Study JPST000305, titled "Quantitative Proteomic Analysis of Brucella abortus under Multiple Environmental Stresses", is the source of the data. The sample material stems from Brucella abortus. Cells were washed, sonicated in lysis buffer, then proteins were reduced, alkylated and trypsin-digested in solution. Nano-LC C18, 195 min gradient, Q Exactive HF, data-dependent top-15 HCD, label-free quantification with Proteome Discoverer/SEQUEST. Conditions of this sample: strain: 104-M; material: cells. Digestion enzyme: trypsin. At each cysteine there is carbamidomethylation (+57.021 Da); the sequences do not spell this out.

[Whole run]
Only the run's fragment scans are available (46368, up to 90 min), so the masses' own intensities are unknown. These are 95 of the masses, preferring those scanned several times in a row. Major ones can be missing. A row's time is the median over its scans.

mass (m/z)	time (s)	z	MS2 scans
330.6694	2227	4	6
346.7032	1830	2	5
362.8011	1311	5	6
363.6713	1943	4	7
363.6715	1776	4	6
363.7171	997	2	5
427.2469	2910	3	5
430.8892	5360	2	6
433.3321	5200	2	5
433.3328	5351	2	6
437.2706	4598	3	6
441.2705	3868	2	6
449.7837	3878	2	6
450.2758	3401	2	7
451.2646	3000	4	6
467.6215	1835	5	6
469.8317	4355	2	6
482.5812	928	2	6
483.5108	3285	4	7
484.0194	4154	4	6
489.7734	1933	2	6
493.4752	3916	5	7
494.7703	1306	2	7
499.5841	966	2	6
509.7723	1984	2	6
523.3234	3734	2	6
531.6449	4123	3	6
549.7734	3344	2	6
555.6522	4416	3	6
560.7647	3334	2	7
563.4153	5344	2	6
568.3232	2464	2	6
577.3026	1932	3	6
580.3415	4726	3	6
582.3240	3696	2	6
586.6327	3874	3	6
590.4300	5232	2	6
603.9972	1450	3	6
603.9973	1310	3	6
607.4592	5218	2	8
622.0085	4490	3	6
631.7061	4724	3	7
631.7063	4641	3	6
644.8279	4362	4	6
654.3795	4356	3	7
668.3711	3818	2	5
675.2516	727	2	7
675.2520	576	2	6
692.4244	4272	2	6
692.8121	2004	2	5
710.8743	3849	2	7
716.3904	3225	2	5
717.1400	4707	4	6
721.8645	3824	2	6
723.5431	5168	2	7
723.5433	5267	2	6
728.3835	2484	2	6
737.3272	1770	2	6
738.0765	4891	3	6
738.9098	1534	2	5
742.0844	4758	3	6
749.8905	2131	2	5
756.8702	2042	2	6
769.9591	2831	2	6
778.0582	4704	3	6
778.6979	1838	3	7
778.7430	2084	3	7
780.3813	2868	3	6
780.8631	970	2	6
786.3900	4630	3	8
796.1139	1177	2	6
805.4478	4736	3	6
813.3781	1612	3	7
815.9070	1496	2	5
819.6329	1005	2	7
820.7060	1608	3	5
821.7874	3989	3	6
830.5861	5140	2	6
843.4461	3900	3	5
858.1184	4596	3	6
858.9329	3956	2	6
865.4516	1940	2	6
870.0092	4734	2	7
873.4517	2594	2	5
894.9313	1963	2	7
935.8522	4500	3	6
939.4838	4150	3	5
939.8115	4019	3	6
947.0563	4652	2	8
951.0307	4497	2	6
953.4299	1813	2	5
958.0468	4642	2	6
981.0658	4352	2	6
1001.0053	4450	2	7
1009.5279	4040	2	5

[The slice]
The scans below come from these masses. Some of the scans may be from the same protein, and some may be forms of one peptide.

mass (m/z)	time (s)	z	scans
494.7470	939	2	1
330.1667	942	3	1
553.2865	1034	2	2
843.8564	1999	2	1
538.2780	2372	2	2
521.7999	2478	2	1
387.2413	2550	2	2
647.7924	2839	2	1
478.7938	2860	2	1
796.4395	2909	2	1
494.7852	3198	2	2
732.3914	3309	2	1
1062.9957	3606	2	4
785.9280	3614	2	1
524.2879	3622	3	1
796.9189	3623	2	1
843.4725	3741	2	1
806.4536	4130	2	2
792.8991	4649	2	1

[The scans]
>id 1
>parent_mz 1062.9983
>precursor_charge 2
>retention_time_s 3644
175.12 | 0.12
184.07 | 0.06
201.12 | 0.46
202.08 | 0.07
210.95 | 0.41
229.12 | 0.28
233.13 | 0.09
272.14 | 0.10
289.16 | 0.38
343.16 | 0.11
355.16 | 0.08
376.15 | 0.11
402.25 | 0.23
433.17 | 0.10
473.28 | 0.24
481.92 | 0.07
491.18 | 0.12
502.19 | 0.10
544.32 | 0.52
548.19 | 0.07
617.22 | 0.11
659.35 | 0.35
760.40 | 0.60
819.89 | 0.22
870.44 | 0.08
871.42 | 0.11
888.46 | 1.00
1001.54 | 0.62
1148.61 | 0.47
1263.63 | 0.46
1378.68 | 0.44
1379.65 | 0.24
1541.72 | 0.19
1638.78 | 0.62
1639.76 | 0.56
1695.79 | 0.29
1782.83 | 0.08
Peak assignments:
- y1, 175.12
- y2, 289.16
- y3, 402.25
- y4, 473.28
- y5, 544.32
- y6, 659.35
- y7, 760.40
- y8, 888.46
- y9, 1001.54
- y10, 1148.61
- y11, 1263.63
- y12, 1378.68
- y13, 1541.72
- y14, 1638.78
- y14++, 819.89
- y15, 1695.79
- y16, 1782.83
- b2, 229.12
- b3, 343.16
- y2-NH3, 272.14
- y8-H2O, 870.44
- y8-NH3, 871.42
- a2, 201.12
- internal NS-H2O, 184.07
- internal NS, 202.08
- internal PYD, 376.15
- internal GPYD, 433.17
- internal PYDD, 491.18
Peptide: DINSGPYDDFIQTDAAINR
How sure: confident
From: Probable periplasmic serine endoprotease DegP-like (BruAb1_1389, Q57CB4)

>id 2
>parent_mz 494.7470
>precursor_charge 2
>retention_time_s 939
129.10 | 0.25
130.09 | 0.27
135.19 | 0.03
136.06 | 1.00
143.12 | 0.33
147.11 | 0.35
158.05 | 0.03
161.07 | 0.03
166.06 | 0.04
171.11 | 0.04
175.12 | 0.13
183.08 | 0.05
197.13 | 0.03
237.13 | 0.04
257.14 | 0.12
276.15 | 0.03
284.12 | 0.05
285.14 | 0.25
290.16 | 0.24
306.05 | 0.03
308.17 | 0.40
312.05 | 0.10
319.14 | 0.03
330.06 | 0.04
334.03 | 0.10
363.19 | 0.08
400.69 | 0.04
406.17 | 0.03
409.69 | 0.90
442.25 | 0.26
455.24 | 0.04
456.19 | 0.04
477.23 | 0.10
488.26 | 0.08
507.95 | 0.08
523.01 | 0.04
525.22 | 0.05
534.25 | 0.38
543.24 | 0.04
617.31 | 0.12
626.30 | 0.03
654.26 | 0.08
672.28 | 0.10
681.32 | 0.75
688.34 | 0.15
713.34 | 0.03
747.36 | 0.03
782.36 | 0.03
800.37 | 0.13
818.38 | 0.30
Peak assignments:
- y1, 147.11
- y2, 276.15
- y3, 363.19
- y4, 477.23
- y5, 534.25
- y6, 681.32
- y7, 818.38
- y7++, 409.69
- b2, 171.11
- b3, 308.17
- b4, 455.24
- b6, 626.30
- b7, 713.34
- y1-H2O, 129.10
- y1-NH3, 130.09
- y7-H2O, 800.37
- y7-H2O++, 400.69
- b3-H2O, 290.16
- a2, 143.12
- internal VH, 237.13
- internal HF-CO, 257.14
- internal HF, 285.14
- internal FGN, 319.14
- internal FGNS, 406.17
Peptide: AVHFGNSEK
How sure: confident
From: Probable periplasmic serine endoprotease DegP-like (BruAb1_1389, Q57CB4)

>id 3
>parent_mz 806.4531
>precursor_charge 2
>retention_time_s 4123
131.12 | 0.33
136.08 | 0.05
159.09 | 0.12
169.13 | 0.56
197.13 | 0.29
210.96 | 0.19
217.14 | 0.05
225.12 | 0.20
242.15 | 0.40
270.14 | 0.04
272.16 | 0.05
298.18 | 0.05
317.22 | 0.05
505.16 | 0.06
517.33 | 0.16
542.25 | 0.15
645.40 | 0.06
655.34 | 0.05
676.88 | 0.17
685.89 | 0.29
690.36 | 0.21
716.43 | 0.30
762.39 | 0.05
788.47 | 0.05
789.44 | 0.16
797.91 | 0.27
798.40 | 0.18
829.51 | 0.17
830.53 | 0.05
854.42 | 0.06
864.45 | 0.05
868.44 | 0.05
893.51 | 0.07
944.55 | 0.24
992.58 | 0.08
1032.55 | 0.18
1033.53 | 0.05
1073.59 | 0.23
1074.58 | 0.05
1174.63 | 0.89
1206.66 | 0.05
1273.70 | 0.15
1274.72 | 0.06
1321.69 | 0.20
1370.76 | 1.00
Peak assignments:
- y3, 317.22
- y5, 517.33
- y6, 645.40
- y7, 716.43
- y8, 829.51
- y9, 944.55
- y10, 1073.59
- y11, 1174.63
- y12, 1273.70
- y13, 1370.76
- y13++, 685.89
- b2, 242.15
- y13-H2O++, 676.88
- b2-NH3, 225.12
- internal PV-CO, 169.13
- internal PV, 197.13
- internal PVT, 298.18
- internal PVTED, 542.25
- internal PVTEDI, 655.34
Peptide: LQPVTEDIAQSLGLK
How sure: confident
From: Probable periplasmic serine endoprotease DegP-like (BruAb1_1389, Q57CB4)

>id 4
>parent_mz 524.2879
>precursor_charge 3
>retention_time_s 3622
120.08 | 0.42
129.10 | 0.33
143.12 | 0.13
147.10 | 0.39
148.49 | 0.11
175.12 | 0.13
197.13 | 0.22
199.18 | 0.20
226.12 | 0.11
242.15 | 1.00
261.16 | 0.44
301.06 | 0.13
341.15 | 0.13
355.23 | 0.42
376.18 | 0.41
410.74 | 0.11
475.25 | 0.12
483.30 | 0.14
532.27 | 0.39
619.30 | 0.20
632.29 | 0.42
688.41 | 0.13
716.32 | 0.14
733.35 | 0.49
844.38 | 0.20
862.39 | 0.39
Peak assignments:
- y2, 261.16
- y3, 376.18
- y4, 475.25
- y5, 532.27
- y6, 619.30
- y7, 733.35
- y8, 862.39
- b3, 242.15
- b4, 355.23
- b6, 483.30
- y1-H2O, 129.10
- y7-NH3, 716.32
- y8-H2O, 844.38
Peptide: GALIAGLIENSGVDNK
How sure: confident
From: Probable periplasmic serine endoprotease DegP-like (BruAb1_1389, Q57CB4)

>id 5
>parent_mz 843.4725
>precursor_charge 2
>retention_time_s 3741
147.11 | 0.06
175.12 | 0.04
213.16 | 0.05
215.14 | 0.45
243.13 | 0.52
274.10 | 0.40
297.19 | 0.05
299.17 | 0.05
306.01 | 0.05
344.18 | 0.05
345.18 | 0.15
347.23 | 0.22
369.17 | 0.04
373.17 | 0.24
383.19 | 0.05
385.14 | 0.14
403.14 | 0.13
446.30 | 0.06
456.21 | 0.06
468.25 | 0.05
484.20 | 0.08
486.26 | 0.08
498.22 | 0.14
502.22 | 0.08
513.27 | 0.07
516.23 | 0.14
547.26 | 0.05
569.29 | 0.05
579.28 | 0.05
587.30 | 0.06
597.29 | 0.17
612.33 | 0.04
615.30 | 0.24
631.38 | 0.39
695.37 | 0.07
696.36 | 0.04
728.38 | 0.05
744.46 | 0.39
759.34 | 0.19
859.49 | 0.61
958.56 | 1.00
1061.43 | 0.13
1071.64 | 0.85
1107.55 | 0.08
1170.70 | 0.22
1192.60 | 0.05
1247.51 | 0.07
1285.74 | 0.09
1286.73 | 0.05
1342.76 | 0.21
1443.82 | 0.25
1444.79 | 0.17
Peak assignments:
- y1, 147.11
- y3, 347.23
- y4, 446.30
- y6, 631.38
- y7, 744.46
- y8, 859.49
- y9, 958.56
- y10, 1071.64
- y11, 1170.70
- y12, 1285.74
- y13, 1342.76
- y14, 1443.82
- b2, 243.13
- b3, 344.18
- b5, 516.23
- b6, 615.30
- b7, 728.38
- b4-H2O, 383.19
- b5-H2O, 498.22
- b6-H2O, 597.29
- a2, 215.14
- a6, 587.30
- internal VI, 213.16
- internal TGD, 274.10
- internal IGQ, 299.17
- internal TGDV, 373.17
- internal ETGD, 403.14
Peptide: IETGDVIVDIGQVTVK
How sure: confident
From: Probable periplasmic serine endoprotease DegP-like (BruAb1_1389, Q57CB4)

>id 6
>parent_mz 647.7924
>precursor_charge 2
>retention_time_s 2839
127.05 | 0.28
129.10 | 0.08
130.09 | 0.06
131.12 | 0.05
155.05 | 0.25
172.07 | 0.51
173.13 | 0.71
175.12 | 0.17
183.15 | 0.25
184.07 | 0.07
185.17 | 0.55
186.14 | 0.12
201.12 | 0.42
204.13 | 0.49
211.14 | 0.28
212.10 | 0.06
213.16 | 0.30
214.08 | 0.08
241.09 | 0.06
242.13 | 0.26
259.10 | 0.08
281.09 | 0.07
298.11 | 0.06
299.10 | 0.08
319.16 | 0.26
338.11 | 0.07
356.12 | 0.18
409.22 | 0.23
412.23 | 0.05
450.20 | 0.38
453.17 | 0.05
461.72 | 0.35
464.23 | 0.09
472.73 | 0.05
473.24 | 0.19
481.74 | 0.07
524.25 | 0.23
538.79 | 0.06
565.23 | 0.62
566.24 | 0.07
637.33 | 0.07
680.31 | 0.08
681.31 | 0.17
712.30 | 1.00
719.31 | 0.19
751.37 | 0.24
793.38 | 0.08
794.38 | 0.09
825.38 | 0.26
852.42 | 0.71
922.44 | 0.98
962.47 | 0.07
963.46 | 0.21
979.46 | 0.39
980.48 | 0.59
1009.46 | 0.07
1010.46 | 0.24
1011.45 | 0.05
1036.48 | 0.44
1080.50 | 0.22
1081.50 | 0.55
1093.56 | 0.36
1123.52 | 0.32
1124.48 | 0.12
Peak assignments:
- y2, 204.13
- y3, 319.16
- y4, 450.20
- y5, 565.23
- y6, 712.30
- y7, 825.38
- y8, 922.44
- y8++, 461.72
- y9, 979.46
- y10, 1036.48
- y11, 1123.52
- b2, 172.07
- b3, 259.10
- y1-H2O, 129.10
- y1-NH3, 130.09
- b3-H2O, 241.09
- b4-H2O, 298.11
- b4-NH3, 299.10
- b5-NH3, 356.12
- b6-NH3, 453.17
- internal PL-CO, 183.15
- internal PL, 211.14
- internal GGP, 212.10
- internal PLFD, 473.24
- internal PLFDMD, 719.31
Peptide: GNSGGPLFDMDGK
How sure: confident
From: Probable periplasmic serine endoprotease DegP-like (BruAb1_1389, Q57CB4)
Likely interfering peptide: LVASEITDMASR, charge 2, m/z 646.83; its peaks: y1 175.12, b2 213.16, y4 464.23, y6 680.31, y7 793.38, y9 1009.46, y10 1080.50

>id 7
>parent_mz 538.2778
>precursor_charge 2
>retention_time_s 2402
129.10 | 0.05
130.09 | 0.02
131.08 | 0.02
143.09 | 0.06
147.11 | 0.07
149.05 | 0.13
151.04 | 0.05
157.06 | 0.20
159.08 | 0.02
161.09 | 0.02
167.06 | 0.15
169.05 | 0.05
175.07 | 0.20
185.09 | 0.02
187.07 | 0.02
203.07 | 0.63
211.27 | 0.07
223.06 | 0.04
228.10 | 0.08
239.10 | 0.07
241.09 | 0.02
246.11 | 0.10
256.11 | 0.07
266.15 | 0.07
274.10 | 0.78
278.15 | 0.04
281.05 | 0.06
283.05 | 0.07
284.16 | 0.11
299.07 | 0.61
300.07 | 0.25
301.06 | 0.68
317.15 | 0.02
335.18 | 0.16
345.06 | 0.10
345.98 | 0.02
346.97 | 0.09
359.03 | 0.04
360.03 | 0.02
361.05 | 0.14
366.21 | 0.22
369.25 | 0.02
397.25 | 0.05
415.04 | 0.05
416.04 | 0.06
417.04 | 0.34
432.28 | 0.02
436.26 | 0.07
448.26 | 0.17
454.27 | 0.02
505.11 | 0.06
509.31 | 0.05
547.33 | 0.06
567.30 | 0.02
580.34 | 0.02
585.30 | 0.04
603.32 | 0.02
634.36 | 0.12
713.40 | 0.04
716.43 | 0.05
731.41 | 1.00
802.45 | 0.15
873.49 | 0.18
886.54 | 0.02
Peak assignments:
- y1, 147.11
- y2, 278.15
- y3, 335.18
- y4, 448.26
- y5, 547.33
- y6, 634.36
- y7, 731.41
- y7++, 366.21
- y8, 802.45
- y9, 873.49
- b2, 203.07
- b3, 274.10
- y1-H2O, 129.10
- y1-NH3, 130.09
- y7-H2O, 713.40
- a2, 175.07
- a3, 246.11
- internal DA-CO, 159.08
- internal PS, 185.09
- internal DA, 187.07
- internal PSV-H2O, 266.15
- internal PSV, 284.16
- internal PSVL, 397.25
- internal PSVLG, 454.27
- internal PSVLGM, 585.30
Peptide: SDAAPSVLGMK
How sure: confident
From: Probable periplasmic serine endoprotease DegP-like (BruAb1_1389, Q57CB4)

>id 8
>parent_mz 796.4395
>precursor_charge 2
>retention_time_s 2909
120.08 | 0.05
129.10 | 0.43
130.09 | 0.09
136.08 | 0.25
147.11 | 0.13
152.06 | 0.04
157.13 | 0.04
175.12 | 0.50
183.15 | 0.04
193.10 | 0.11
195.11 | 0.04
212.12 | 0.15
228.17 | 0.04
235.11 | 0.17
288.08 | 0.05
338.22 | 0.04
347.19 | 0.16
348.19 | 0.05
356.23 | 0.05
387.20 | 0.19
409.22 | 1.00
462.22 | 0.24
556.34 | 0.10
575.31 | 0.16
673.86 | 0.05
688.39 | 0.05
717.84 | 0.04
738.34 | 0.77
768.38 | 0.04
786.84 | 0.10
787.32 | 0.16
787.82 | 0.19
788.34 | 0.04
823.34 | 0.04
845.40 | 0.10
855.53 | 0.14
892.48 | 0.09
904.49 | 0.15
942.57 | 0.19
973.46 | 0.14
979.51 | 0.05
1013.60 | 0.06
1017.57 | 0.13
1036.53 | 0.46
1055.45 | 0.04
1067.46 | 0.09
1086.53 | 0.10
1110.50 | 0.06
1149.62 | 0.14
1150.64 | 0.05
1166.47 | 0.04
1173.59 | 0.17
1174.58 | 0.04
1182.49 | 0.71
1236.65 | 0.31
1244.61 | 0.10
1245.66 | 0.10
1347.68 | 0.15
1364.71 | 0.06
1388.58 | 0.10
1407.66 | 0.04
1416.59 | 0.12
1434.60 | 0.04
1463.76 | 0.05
Peak assignments:
- y1, 147.11
- y3, 347.19
- y4, 462.22
- y5, 575.31
- y6, 688.39
- y8, 892.48
- y9, 979.51
- y10, 1036.53
- y11, 1149.62
- y12, 1236.65
- y13, 1364.71
- y14, 1463.76
- b2, 228.17
- b3, 356.23
- b5, 556.34
- b9, 904.49
- b10, 1017.57
- y1-H2O, 129.10
- y1-NH3, 130.09
- y13-NH3, 1347.68
- y13-H2O++, 673.86
- b3-H2O, 338.22
- imm F, 120.08
Peptide: KVQSLGSGFIIDAEK
How sure: confident
From: Probable periplasmic serine endoprotease DegP-like (BruAb1_1389, Q57CB4)

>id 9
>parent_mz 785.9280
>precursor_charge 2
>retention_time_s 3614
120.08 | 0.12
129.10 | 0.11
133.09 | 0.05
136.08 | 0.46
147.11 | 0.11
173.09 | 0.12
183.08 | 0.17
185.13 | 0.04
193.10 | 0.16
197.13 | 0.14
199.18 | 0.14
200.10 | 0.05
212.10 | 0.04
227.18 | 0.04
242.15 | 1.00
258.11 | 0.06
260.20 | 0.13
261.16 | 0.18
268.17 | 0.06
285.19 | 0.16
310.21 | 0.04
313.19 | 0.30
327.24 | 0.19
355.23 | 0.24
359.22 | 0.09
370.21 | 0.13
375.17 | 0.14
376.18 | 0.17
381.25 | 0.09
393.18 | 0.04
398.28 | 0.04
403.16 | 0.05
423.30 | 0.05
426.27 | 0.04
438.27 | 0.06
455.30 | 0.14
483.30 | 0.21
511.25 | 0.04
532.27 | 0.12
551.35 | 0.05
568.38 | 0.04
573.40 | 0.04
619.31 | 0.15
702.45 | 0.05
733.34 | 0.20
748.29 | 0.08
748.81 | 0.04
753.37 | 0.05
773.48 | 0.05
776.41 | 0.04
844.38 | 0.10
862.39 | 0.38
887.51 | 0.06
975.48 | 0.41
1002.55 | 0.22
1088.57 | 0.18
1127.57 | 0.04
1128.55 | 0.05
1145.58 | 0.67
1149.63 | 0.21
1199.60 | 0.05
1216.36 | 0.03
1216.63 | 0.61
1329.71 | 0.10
Same neutral mass as scan 4, in a different charge state and at about the same time. The peaks in common include scan 4's b4, b6, y2, y3, y5, y6, y7 and y8.
Peak assignments:
- y1, 147.11
- y2, 261.16
- y3, 376.18
- y5, 532.27
- y6, 619.31
- y7, 733.34
- y8, 862.39
- y9, 975.48
- y10, 1088.57
- y11, 1145.58
- y12, 1216.63
- y13, 1329.71
- b3, 242.15
- b4, 355.23
- b5, 426.27
- b6, 483.30
- y1-H2O, 129.10
- y8-H2O, 844.38
- y11-H2O, 1127.57
- y11-NH3, 1128.55
- y12-NH3, 1199.60
- a4, 327.24
- a5, 398.28
- a6, 455.30
- internal AL, 185.13
- internal LI-CO, 199.18
- internal LI, 227.18
Peptide: GALIAGLIENSGVDNK
How sure: confident
From: Probable periplasmic serine endoprotease DegP-like (BruAb1_1389, Q57CB4)
Likely interfering peptide: EAGYFDNAETLVLK, charge 2, m/z 785.40; its peaks: b3 258.11, y2 260.20, y5 573.40, y6 702.45, y7 773.48, y9 1002.55

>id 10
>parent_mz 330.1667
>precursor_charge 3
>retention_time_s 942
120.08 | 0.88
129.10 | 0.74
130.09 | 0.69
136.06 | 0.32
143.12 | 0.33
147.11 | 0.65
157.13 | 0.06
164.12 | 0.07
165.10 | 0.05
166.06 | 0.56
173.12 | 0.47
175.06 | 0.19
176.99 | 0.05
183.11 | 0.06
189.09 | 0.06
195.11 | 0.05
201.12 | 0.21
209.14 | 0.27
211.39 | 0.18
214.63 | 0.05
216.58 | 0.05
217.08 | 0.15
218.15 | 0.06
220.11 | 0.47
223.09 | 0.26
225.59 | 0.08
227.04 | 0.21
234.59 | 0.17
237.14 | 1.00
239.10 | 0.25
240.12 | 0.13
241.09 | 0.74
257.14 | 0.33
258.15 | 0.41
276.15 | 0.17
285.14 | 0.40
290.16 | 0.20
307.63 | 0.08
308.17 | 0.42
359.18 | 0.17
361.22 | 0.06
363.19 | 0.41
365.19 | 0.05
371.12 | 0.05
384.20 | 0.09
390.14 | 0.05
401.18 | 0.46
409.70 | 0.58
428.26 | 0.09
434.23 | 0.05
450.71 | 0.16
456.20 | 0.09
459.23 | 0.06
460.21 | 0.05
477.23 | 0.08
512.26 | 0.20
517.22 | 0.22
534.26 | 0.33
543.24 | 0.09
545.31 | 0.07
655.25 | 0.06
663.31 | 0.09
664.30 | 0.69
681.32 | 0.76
Same neutral mass as scan 2, in a different charge state and at about the same time. Shared peaks include scan 2's b3, y1, y2, y3, y4, y5, y6 and y7++.
Peak assignments:
- y1, 147.11
- y2, 276.15
- y3, 363.19
- y4, 477.23
- y5, 534.26
- y6, 681.32
- y7++, 409.70
- y8++, 459.23
- b3, 308.17
- b5, 512.26
- y1-H2O, 129.10
- y1-NH3, 130.09
- y2-H2O, 258.15
- y4-NH3, 460.21
- y5-NH3, 517.22
- y6-H2O, 663.31
- y6-NH3, 664.30
- y7-NH3++, 401.18
- y8-NH3++, 450.71
- b3-H2O, 290.16
- a2, 143.12
- internal SE-CO, 189.09
- internal VH-CO, 209.14
- internal SE, 217.08
- internal VH, 237.14
- internal HF-CO, 257.14
- internal HF, 285.14
- internal VHF, 384.20
- internal HFGN, 456.20
- imm F, 120.08
Peptide: AVHFGNSEK
How sure: confident
From: Probable periplasmic serine endoprotease DegP-like (BruAb1_1389, Q57CB4)

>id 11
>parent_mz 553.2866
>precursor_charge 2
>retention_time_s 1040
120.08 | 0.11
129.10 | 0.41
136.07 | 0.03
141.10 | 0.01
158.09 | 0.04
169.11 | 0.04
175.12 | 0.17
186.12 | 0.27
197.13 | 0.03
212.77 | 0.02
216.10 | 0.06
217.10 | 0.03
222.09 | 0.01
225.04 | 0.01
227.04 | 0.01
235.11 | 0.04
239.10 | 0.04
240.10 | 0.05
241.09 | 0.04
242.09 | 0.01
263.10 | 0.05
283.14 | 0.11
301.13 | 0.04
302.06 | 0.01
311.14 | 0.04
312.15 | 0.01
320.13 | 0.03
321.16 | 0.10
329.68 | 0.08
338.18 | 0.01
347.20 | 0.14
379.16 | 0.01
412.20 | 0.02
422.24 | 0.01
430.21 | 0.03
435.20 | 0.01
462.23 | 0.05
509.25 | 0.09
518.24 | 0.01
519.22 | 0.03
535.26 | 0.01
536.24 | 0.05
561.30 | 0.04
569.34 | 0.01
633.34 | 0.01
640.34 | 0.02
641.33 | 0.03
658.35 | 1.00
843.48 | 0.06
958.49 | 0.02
Peak assignments:
- y1, 175.12
- y3, 347.20
- y4, 462.23
- y5, 561.30
- y6, 658.35
- y6++, 329.68
- y8, 843.48
- y8++, 422.24
- y9, 958.49
- b2, 263.10
- b3, 320.13
- y1-NH3, 158.09
- y6-H2O, 640.34
- y6-NH3, 641.33
- b4-H2O, 430.21
- a2, 235.11
- internal GK, 186.12
- internal PV, 197.13
- internal PVD, 312.15
- imm F, 120.08
Peptide: FDGKPVDTAR
How sure: confident
From: Probable periplasmic serine endoprotease DegP-like (BruAb1_1389, Q57CB4)

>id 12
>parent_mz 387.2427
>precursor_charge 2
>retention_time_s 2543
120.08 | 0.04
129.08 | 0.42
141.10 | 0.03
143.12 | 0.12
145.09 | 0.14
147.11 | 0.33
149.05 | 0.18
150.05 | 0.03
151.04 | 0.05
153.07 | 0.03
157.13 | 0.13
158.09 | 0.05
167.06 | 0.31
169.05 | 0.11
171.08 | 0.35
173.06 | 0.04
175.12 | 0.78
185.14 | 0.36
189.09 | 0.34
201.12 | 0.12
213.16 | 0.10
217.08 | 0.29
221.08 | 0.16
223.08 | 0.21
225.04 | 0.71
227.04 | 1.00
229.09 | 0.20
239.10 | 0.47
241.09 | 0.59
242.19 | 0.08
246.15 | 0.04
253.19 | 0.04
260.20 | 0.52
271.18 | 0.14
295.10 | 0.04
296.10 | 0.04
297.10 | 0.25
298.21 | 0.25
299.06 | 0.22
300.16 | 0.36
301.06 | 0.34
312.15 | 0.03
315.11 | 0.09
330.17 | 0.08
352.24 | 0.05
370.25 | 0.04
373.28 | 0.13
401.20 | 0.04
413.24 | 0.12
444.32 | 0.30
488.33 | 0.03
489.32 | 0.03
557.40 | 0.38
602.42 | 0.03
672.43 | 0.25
Peak assignments:
- y1, 147.11
- y2, 260.20
- y3, 373.28
- y4, 444.32
- y5, 557.40
- y6, 672.43
- b2, 217.08
- b3, 330.17
- b4, 401.20
- y2-H2O, 242.19
- b3-H2O, 312.15
- a2, 189.09
- internal LAI, 298.21
- internal DLA, 300.16
- internal DLAI, 413.24
Peptide: TDLAILK
How sure: confident
From: Probable periplasmic serine endoprotease DegP-like (BruAb1_1389, Q57CB4)

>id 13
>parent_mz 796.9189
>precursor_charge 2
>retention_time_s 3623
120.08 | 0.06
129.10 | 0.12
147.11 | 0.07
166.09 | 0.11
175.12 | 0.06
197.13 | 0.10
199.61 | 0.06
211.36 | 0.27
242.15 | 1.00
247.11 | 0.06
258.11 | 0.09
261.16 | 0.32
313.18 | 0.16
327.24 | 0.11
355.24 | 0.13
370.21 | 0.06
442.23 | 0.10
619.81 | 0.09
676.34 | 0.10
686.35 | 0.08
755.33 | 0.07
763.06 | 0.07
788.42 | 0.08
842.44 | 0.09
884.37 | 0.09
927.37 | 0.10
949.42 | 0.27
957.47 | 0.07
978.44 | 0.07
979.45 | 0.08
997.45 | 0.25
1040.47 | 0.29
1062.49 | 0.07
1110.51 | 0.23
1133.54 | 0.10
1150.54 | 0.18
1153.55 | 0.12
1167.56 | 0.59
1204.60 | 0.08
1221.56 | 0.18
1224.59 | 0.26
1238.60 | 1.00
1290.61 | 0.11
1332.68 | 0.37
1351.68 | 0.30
Relative to scan 4, this peptide measures about 21.98 Da heavier. Shared peaks include that scan's b3, b4 and y2. Moved by the same mass: that scan's y7 to 755.33, y8 to 884.37.
Peak assignments:
- y1, 147.11
- y2, 261.16
- y7, 755.33
- y8, 884.37
- y9, 997.45
- y11, 1167.56
- y12, 1238.60
- y12++, 619.81
- y13, 1351.68
- y13++, 676.34
- b3, 242.15
- b4, 355.24
- b14, 1332.68
- y1-H2O, 129.10
- y9-H2O, 979.45
- y11-NH3, 1150.54
- a4, 327.24
Peptide: GALIAGLIENSGVDNK + a sodium ion in place of a proton (+21.982 Da) (site open)
How sure: probable
From: Probable periplasmic serine endoprotease DegP-like (BruAb1_1389, Q57CB4)

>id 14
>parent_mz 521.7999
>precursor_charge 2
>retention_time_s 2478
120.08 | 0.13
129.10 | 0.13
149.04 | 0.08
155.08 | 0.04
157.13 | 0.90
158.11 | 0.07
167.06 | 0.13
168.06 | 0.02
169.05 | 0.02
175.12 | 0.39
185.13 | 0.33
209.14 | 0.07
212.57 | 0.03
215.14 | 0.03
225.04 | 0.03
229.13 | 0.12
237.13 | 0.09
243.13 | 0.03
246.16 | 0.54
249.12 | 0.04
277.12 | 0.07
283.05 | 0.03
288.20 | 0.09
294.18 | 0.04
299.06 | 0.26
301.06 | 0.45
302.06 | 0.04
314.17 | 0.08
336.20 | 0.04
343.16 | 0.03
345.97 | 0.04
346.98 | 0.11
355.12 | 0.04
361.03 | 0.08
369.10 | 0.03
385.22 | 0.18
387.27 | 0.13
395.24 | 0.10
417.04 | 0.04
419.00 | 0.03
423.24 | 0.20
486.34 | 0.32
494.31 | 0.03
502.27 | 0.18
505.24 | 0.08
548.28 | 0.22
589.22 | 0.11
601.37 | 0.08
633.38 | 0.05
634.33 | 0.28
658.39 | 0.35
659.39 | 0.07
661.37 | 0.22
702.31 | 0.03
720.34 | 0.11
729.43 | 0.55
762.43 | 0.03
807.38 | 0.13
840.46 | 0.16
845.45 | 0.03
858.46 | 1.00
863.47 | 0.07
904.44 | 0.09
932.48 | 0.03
Peak assignments:
- y1, 175.12
- y2, 288.20
- y3, 387.27
- y4, 486.34
- y5, 601.37
- y6, 658.39
- y7, 729.43
- y8, 858.46
- b2, 185.13
- b3, 314.17
- y8-H2O, 840.46
- a2, 157.13
- internal IE-CO, 215.14
- internal IE, 243.13
- internal AGDV, 343.16
Peptide: AIEAGDVVIR
How sure: confident
From: Probable periplasmic serine endoprotease DegP-like (BruAb1_1389, Q57CB4)

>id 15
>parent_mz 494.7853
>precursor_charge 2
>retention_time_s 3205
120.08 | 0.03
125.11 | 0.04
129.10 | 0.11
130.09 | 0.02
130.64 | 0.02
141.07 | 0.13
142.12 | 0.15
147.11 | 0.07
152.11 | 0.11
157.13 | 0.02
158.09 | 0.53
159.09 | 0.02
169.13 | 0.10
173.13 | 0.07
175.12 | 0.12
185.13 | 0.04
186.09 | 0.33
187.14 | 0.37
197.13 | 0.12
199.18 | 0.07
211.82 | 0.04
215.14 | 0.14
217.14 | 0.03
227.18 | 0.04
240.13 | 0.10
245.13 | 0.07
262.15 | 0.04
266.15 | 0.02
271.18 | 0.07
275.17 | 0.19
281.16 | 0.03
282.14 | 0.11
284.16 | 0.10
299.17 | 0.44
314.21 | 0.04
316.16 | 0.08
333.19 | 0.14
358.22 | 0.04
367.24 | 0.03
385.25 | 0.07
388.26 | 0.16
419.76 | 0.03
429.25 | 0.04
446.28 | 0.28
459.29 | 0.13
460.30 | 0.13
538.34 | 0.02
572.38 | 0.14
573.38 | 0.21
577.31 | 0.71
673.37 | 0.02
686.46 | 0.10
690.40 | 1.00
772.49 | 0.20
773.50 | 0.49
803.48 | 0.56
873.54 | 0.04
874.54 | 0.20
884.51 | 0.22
Peak assignments:
- y1, 175.12
- y2, 262.15
- y3, 333.19
- y4, 446.28
- y5, 577.31
- y6, 690.40
- y7, 803.48
- b2, 186.09
- b3, 299.17
- y3-NH3, 316.16
- y4-NH3, 429.25
- y6-NH3, 673.37
- b3-H2O, 281.16
- b3-NH3, 282.14
- a2, 158.09
- a3, 271.18
- internal AL-CO, 157.13
- internal AL, 185.13
- internal LL-CO, 199.18
- internal LM-CO, 217.14
- internal LL, 227.18
- internal LM, 245.13
- internal LLM, 358.22
Peptide: NALLMLASR
How sure: confident
From: Probable periplasmic serine endoprotease DegP-like (BruAb1_1389, Q57CB4)
Likely interfering peptide: LTSLLALGAK, charge 2, m/z 493.82; its peaks: y1 147.11, b2 215.14, y3 275.17, y4 388.26, y5 459.29, y6 572.38, y8 772.49, y9 873.54

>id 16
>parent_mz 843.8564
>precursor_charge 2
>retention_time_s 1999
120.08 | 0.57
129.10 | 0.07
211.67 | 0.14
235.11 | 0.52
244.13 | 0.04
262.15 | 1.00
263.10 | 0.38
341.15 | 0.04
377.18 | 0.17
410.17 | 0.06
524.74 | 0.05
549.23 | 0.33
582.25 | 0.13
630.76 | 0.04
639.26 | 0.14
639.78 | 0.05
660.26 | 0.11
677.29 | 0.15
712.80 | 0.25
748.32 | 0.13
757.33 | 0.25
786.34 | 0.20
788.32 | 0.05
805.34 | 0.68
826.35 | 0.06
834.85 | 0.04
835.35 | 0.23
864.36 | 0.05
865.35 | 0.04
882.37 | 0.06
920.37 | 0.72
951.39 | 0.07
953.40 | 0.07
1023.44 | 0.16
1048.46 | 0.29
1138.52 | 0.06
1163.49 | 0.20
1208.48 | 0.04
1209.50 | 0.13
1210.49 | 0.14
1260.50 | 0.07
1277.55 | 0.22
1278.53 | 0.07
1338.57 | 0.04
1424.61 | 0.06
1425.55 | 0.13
Peak assignments:
- y2, 262.15
- y3, 377.18
- y5, 549.23
- y6, 677.29
- y7, 748.32
- y8, 805.34
- y9, 920.37
- y10, 1048.46
- y10++, 524.74
- y11, 1163.49
- y11++, 582.25
- y12, 1277.55
- y12++, 639.26
- y13, 1424.61
- y13++, 712.80
- y14++, 786.34
- b2, 263.10
- b3, 410.17
- b7, 882.37
- b13, 1425.55
- y6-NH3, 660.26
- y8-NH3, 788.32
- y12-NH3, 1260.50
- y12-NH3++, 630.76
- b7-H2O, 864.36
- b7-NH3, 865.35
- a2, 235.11
- precursor-H2O++, 834.85
- precursor-NH3++, 835.35
- internal DK, 244.13
- imm F, 120.08
Peptide: DFFNDKDGAQGDDSR
How sure: confident
From: Probable periplasmic serine endoprotease DegP-like (BruAb1_1389, Q57CB4)

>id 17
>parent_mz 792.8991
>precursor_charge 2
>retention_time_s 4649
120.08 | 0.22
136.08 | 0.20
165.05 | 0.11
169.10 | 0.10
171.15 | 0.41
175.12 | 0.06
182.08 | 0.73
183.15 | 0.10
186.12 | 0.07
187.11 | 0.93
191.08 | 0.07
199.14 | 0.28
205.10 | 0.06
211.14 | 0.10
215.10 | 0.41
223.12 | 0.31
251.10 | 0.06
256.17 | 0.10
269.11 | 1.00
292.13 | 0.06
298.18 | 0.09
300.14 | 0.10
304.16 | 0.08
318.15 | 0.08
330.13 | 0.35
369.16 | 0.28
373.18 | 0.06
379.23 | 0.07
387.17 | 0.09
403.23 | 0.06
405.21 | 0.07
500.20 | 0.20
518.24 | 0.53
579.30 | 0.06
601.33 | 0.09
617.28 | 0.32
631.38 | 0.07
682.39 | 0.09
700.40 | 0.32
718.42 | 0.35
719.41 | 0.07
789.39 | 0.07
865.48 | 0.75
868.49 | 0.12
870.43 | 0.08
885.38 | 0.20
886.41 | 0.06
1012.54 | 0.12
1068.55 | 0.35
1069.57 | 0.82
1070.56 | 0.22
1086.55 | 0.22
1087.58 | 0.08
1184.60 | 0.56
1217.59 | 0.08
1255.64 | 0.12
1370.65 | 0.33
Peak assignments: -
Peptide: not identified
Several fragments fit a peptide of similar m/z: DVDADGFFSLLTER, charge 2, m/z 792.88; its peaks: y1 175.12, b2 215.10, y2 304.16, b3 330.13, y3 405.21, y5 631.38, y7 865.48, y8 1012.54, y9 1069.57, y10 1184.60, y11 1255.64, y12 1370.65

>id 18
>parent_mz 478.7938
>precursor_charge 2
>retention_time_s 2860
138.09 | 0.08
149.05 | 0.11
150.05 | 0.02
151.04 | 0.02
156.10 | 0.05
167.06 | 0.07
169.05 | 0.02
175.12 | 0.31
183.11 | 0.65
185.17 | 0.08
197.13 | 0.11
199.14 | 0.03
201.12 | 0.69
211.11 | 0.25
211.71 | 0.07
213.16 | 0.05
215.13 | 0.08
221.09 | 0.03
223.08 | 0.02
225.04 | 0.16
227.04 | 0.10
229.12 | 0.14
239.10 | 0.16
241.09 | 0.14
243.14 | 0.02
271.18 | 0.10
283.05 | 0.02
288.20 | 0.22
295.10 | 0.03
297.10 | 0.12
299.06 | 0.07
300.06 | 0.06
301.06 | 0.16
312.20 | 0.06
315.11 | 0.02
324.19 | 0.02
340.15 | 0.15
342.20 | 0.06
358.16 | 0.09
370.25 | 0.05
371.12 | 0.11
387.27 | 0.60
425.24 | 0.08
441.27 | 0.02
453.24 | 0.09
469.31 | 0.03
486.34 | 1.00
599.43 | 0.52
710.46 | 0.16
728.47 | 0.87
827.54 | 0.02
Peak assignments:
- y1, 175.12
- y2, 288.20
- y3, 387.27
- y4, 486.34
- y5, 599.43
- y6, 728.47
- y7, 827.54
- b2, 229.12
- b3, 358.16
- y2-NH3, 271.18
- y3-NH3, 370.25
- y4-NH3, 469.31
- y6-H2O, 710.46
- b2-H2O, 211.11
- b3-H2O, 340.15
- b4-H2O, 453.24
- a2, 201.12
- internal IV-CO, 185.17
- internal VV, 199.14
- internal IV, 213.16
- internal EI, 243.14
- internal VEI-H2O, 324.19
- internal VEI, 342.20
- internal VEIV, 441.27
Peptide: EVEIVVIR
How sure: confident
From: Probable periplasmic serine endoprotease DegP-like (BruAb1_1389, Q57CB4)

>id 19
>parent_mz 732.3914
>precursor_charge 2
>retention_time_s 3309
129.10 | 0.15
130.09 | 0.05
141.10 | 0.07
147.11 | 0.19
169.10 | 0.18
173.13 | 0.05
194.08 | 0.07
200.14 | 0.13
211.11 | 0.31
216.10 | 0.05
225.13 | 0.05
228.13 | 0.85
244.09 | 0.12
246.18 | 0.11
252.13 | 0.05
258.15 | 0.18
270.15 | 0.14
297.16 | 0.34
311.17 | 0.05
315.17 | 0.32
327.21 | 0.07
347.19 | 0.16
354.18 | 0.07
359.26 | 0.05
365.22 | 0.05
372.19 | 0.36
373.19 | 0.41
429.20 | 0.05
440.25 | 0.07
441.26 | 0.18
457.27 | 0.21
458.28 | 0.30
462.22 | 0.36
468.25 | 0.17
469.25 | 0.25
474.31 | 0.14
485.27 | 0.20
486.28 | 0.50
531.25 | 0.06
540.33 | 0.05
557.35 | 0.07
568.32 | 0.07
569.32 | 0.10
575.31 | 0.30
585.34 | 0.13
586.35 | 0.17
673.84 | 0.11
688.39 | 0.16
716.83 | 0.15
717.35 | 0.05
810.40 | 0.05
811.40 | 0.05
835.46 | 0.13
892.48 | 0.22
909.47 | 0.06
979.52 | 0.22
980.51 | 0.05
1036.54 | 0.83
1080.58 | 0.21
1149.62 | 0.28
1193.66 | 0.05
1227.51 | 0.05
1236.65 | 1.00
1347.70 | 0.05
Against scan 8, the neutral mass is about 128.10 Da lighter. Recurring here: that scan's y4, y5, y6, y8, y9, y10, y11 and y12. Shifted by that mass: scan 8's b3 to 228.13 (b2 here).
Peak assignments:
- y1, 147.11
- y3, 347.19
- y4, 462.22
- y5, 575.31
- y6, 688.39
- y7, 835.46
- y8, 892.48
- y9, 979.52
- y10, 1036.54
- y11, 1149.62
- y12, 1236.65
- b2, 228.13
- b3, 315.17
- b5, 485.27
- y1-H2O, 129.10
- y1-NH3, 130.09
- y2-H2O, 258.15
- y13-NH3, 1347.70
- b2-NH3, 211.11
- b3-H2O, 297.16
- b5-NH3, 468.25
- a2, 200.14
- internal QS, 216.10
Peptide: VQSLGSGFIIDAEK
How sure: confident
From: Probable periplasmic serine endoprotease DegP-like (BruAb1_1389, Q57CB4)

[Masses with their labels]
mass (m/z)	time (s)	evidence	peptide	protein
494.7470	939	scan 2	AVHFGNSEK	Probable periplasmic serine endoprotease DegP-like (Q57CB4)
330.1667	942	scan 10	AVHFGNSEK	Probable periplasmic serine endoprotease DegP-like (Q57CB4)
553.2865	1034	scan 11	FDGKPVDTAR	Probable periplasmic serine endoprotease DegP-like (Q57CB4)
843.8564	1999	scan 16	DFFNDKDGAQGDDSR	Probable periplasmic serine endoprotease DegP-like (Q57CB4)
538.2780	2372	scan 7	SDAAPSVLGMK	Probable periplasmic serine endoprotease DegP-like (Q57CB4)
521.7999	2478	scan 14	AIEAGDVVIR	Probable periplasmic serine endoprotease DegP-like (Q57CB4)
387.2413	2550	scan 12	TDLAILK	Probable periplasmic serine endoprotease DegP-like (Q57CB4)
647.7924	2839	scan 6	GNSGGPLFDMDGK	Probable periplasmic serine endoprotease DegP-like (Q57CB4)
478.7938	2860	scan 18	EVEIVVIR	Probable periplasmic serine endoprotease DegP-like (Q57CB4)
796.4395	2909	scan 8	KVQSLGSGFIIDAEK	Probable periplasmic serine endoprotease DegP-like (Q57CB4)
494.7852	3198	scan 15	NALLMLASR	Probable periplasmic serine endoprotease DegP-like (Q57CB4)
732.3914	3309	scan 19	VQSLGSGFIIDAEK	Probable periplasmic serine endoprotease DegP-like (Q57CB4)
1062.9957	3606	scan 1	DINSGPYDDFIQTDAAINR	Probable periplasmic serine endoprotease DegP-like (Q57CB4)
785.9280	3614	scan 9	GALIAGLIENSGVDNK	Probable periplasmic serine endoprotease DegP-like (Q57CB4)
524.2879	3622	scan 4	GALIAGLIENSGVDNK	Probable periplasmic serine endoprotease DegP-like (Q57CB4)
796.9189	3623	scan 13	GALIAGLIENSGVDNK + a sodium ion in place of a proton (+21.982 Da) (site open)	Probable periplasmic serine endoprotease DegP-like (Q57CB4)
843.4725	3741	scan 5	IETGDVIVDIGQVTVK	Probable periplasmic serine endoprotease DegP-like (Q57CB4)
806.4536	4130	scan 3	LQPVTEDIAQSLGLK	Probable periplasmic serine endoprotease DegP-like (Q57CB4)
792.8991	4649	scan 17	unknown	-

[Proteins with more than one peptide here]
- Scans 1, 2, 3, 4, 5, 6, 7, 8, 9, 10, 11, 12, 13, 14, 15, 16, 18 and 19: 15 peptides of Probable periplasmic serine endoprotease DegP-like (BruAb1_1389, Q57CB4). These scans cover residues 91-120, 157-163, 173-181, 212-243, 292-306, 310-345, 359-366, 423-433, 470-485 and 504-512 of its 524 residues.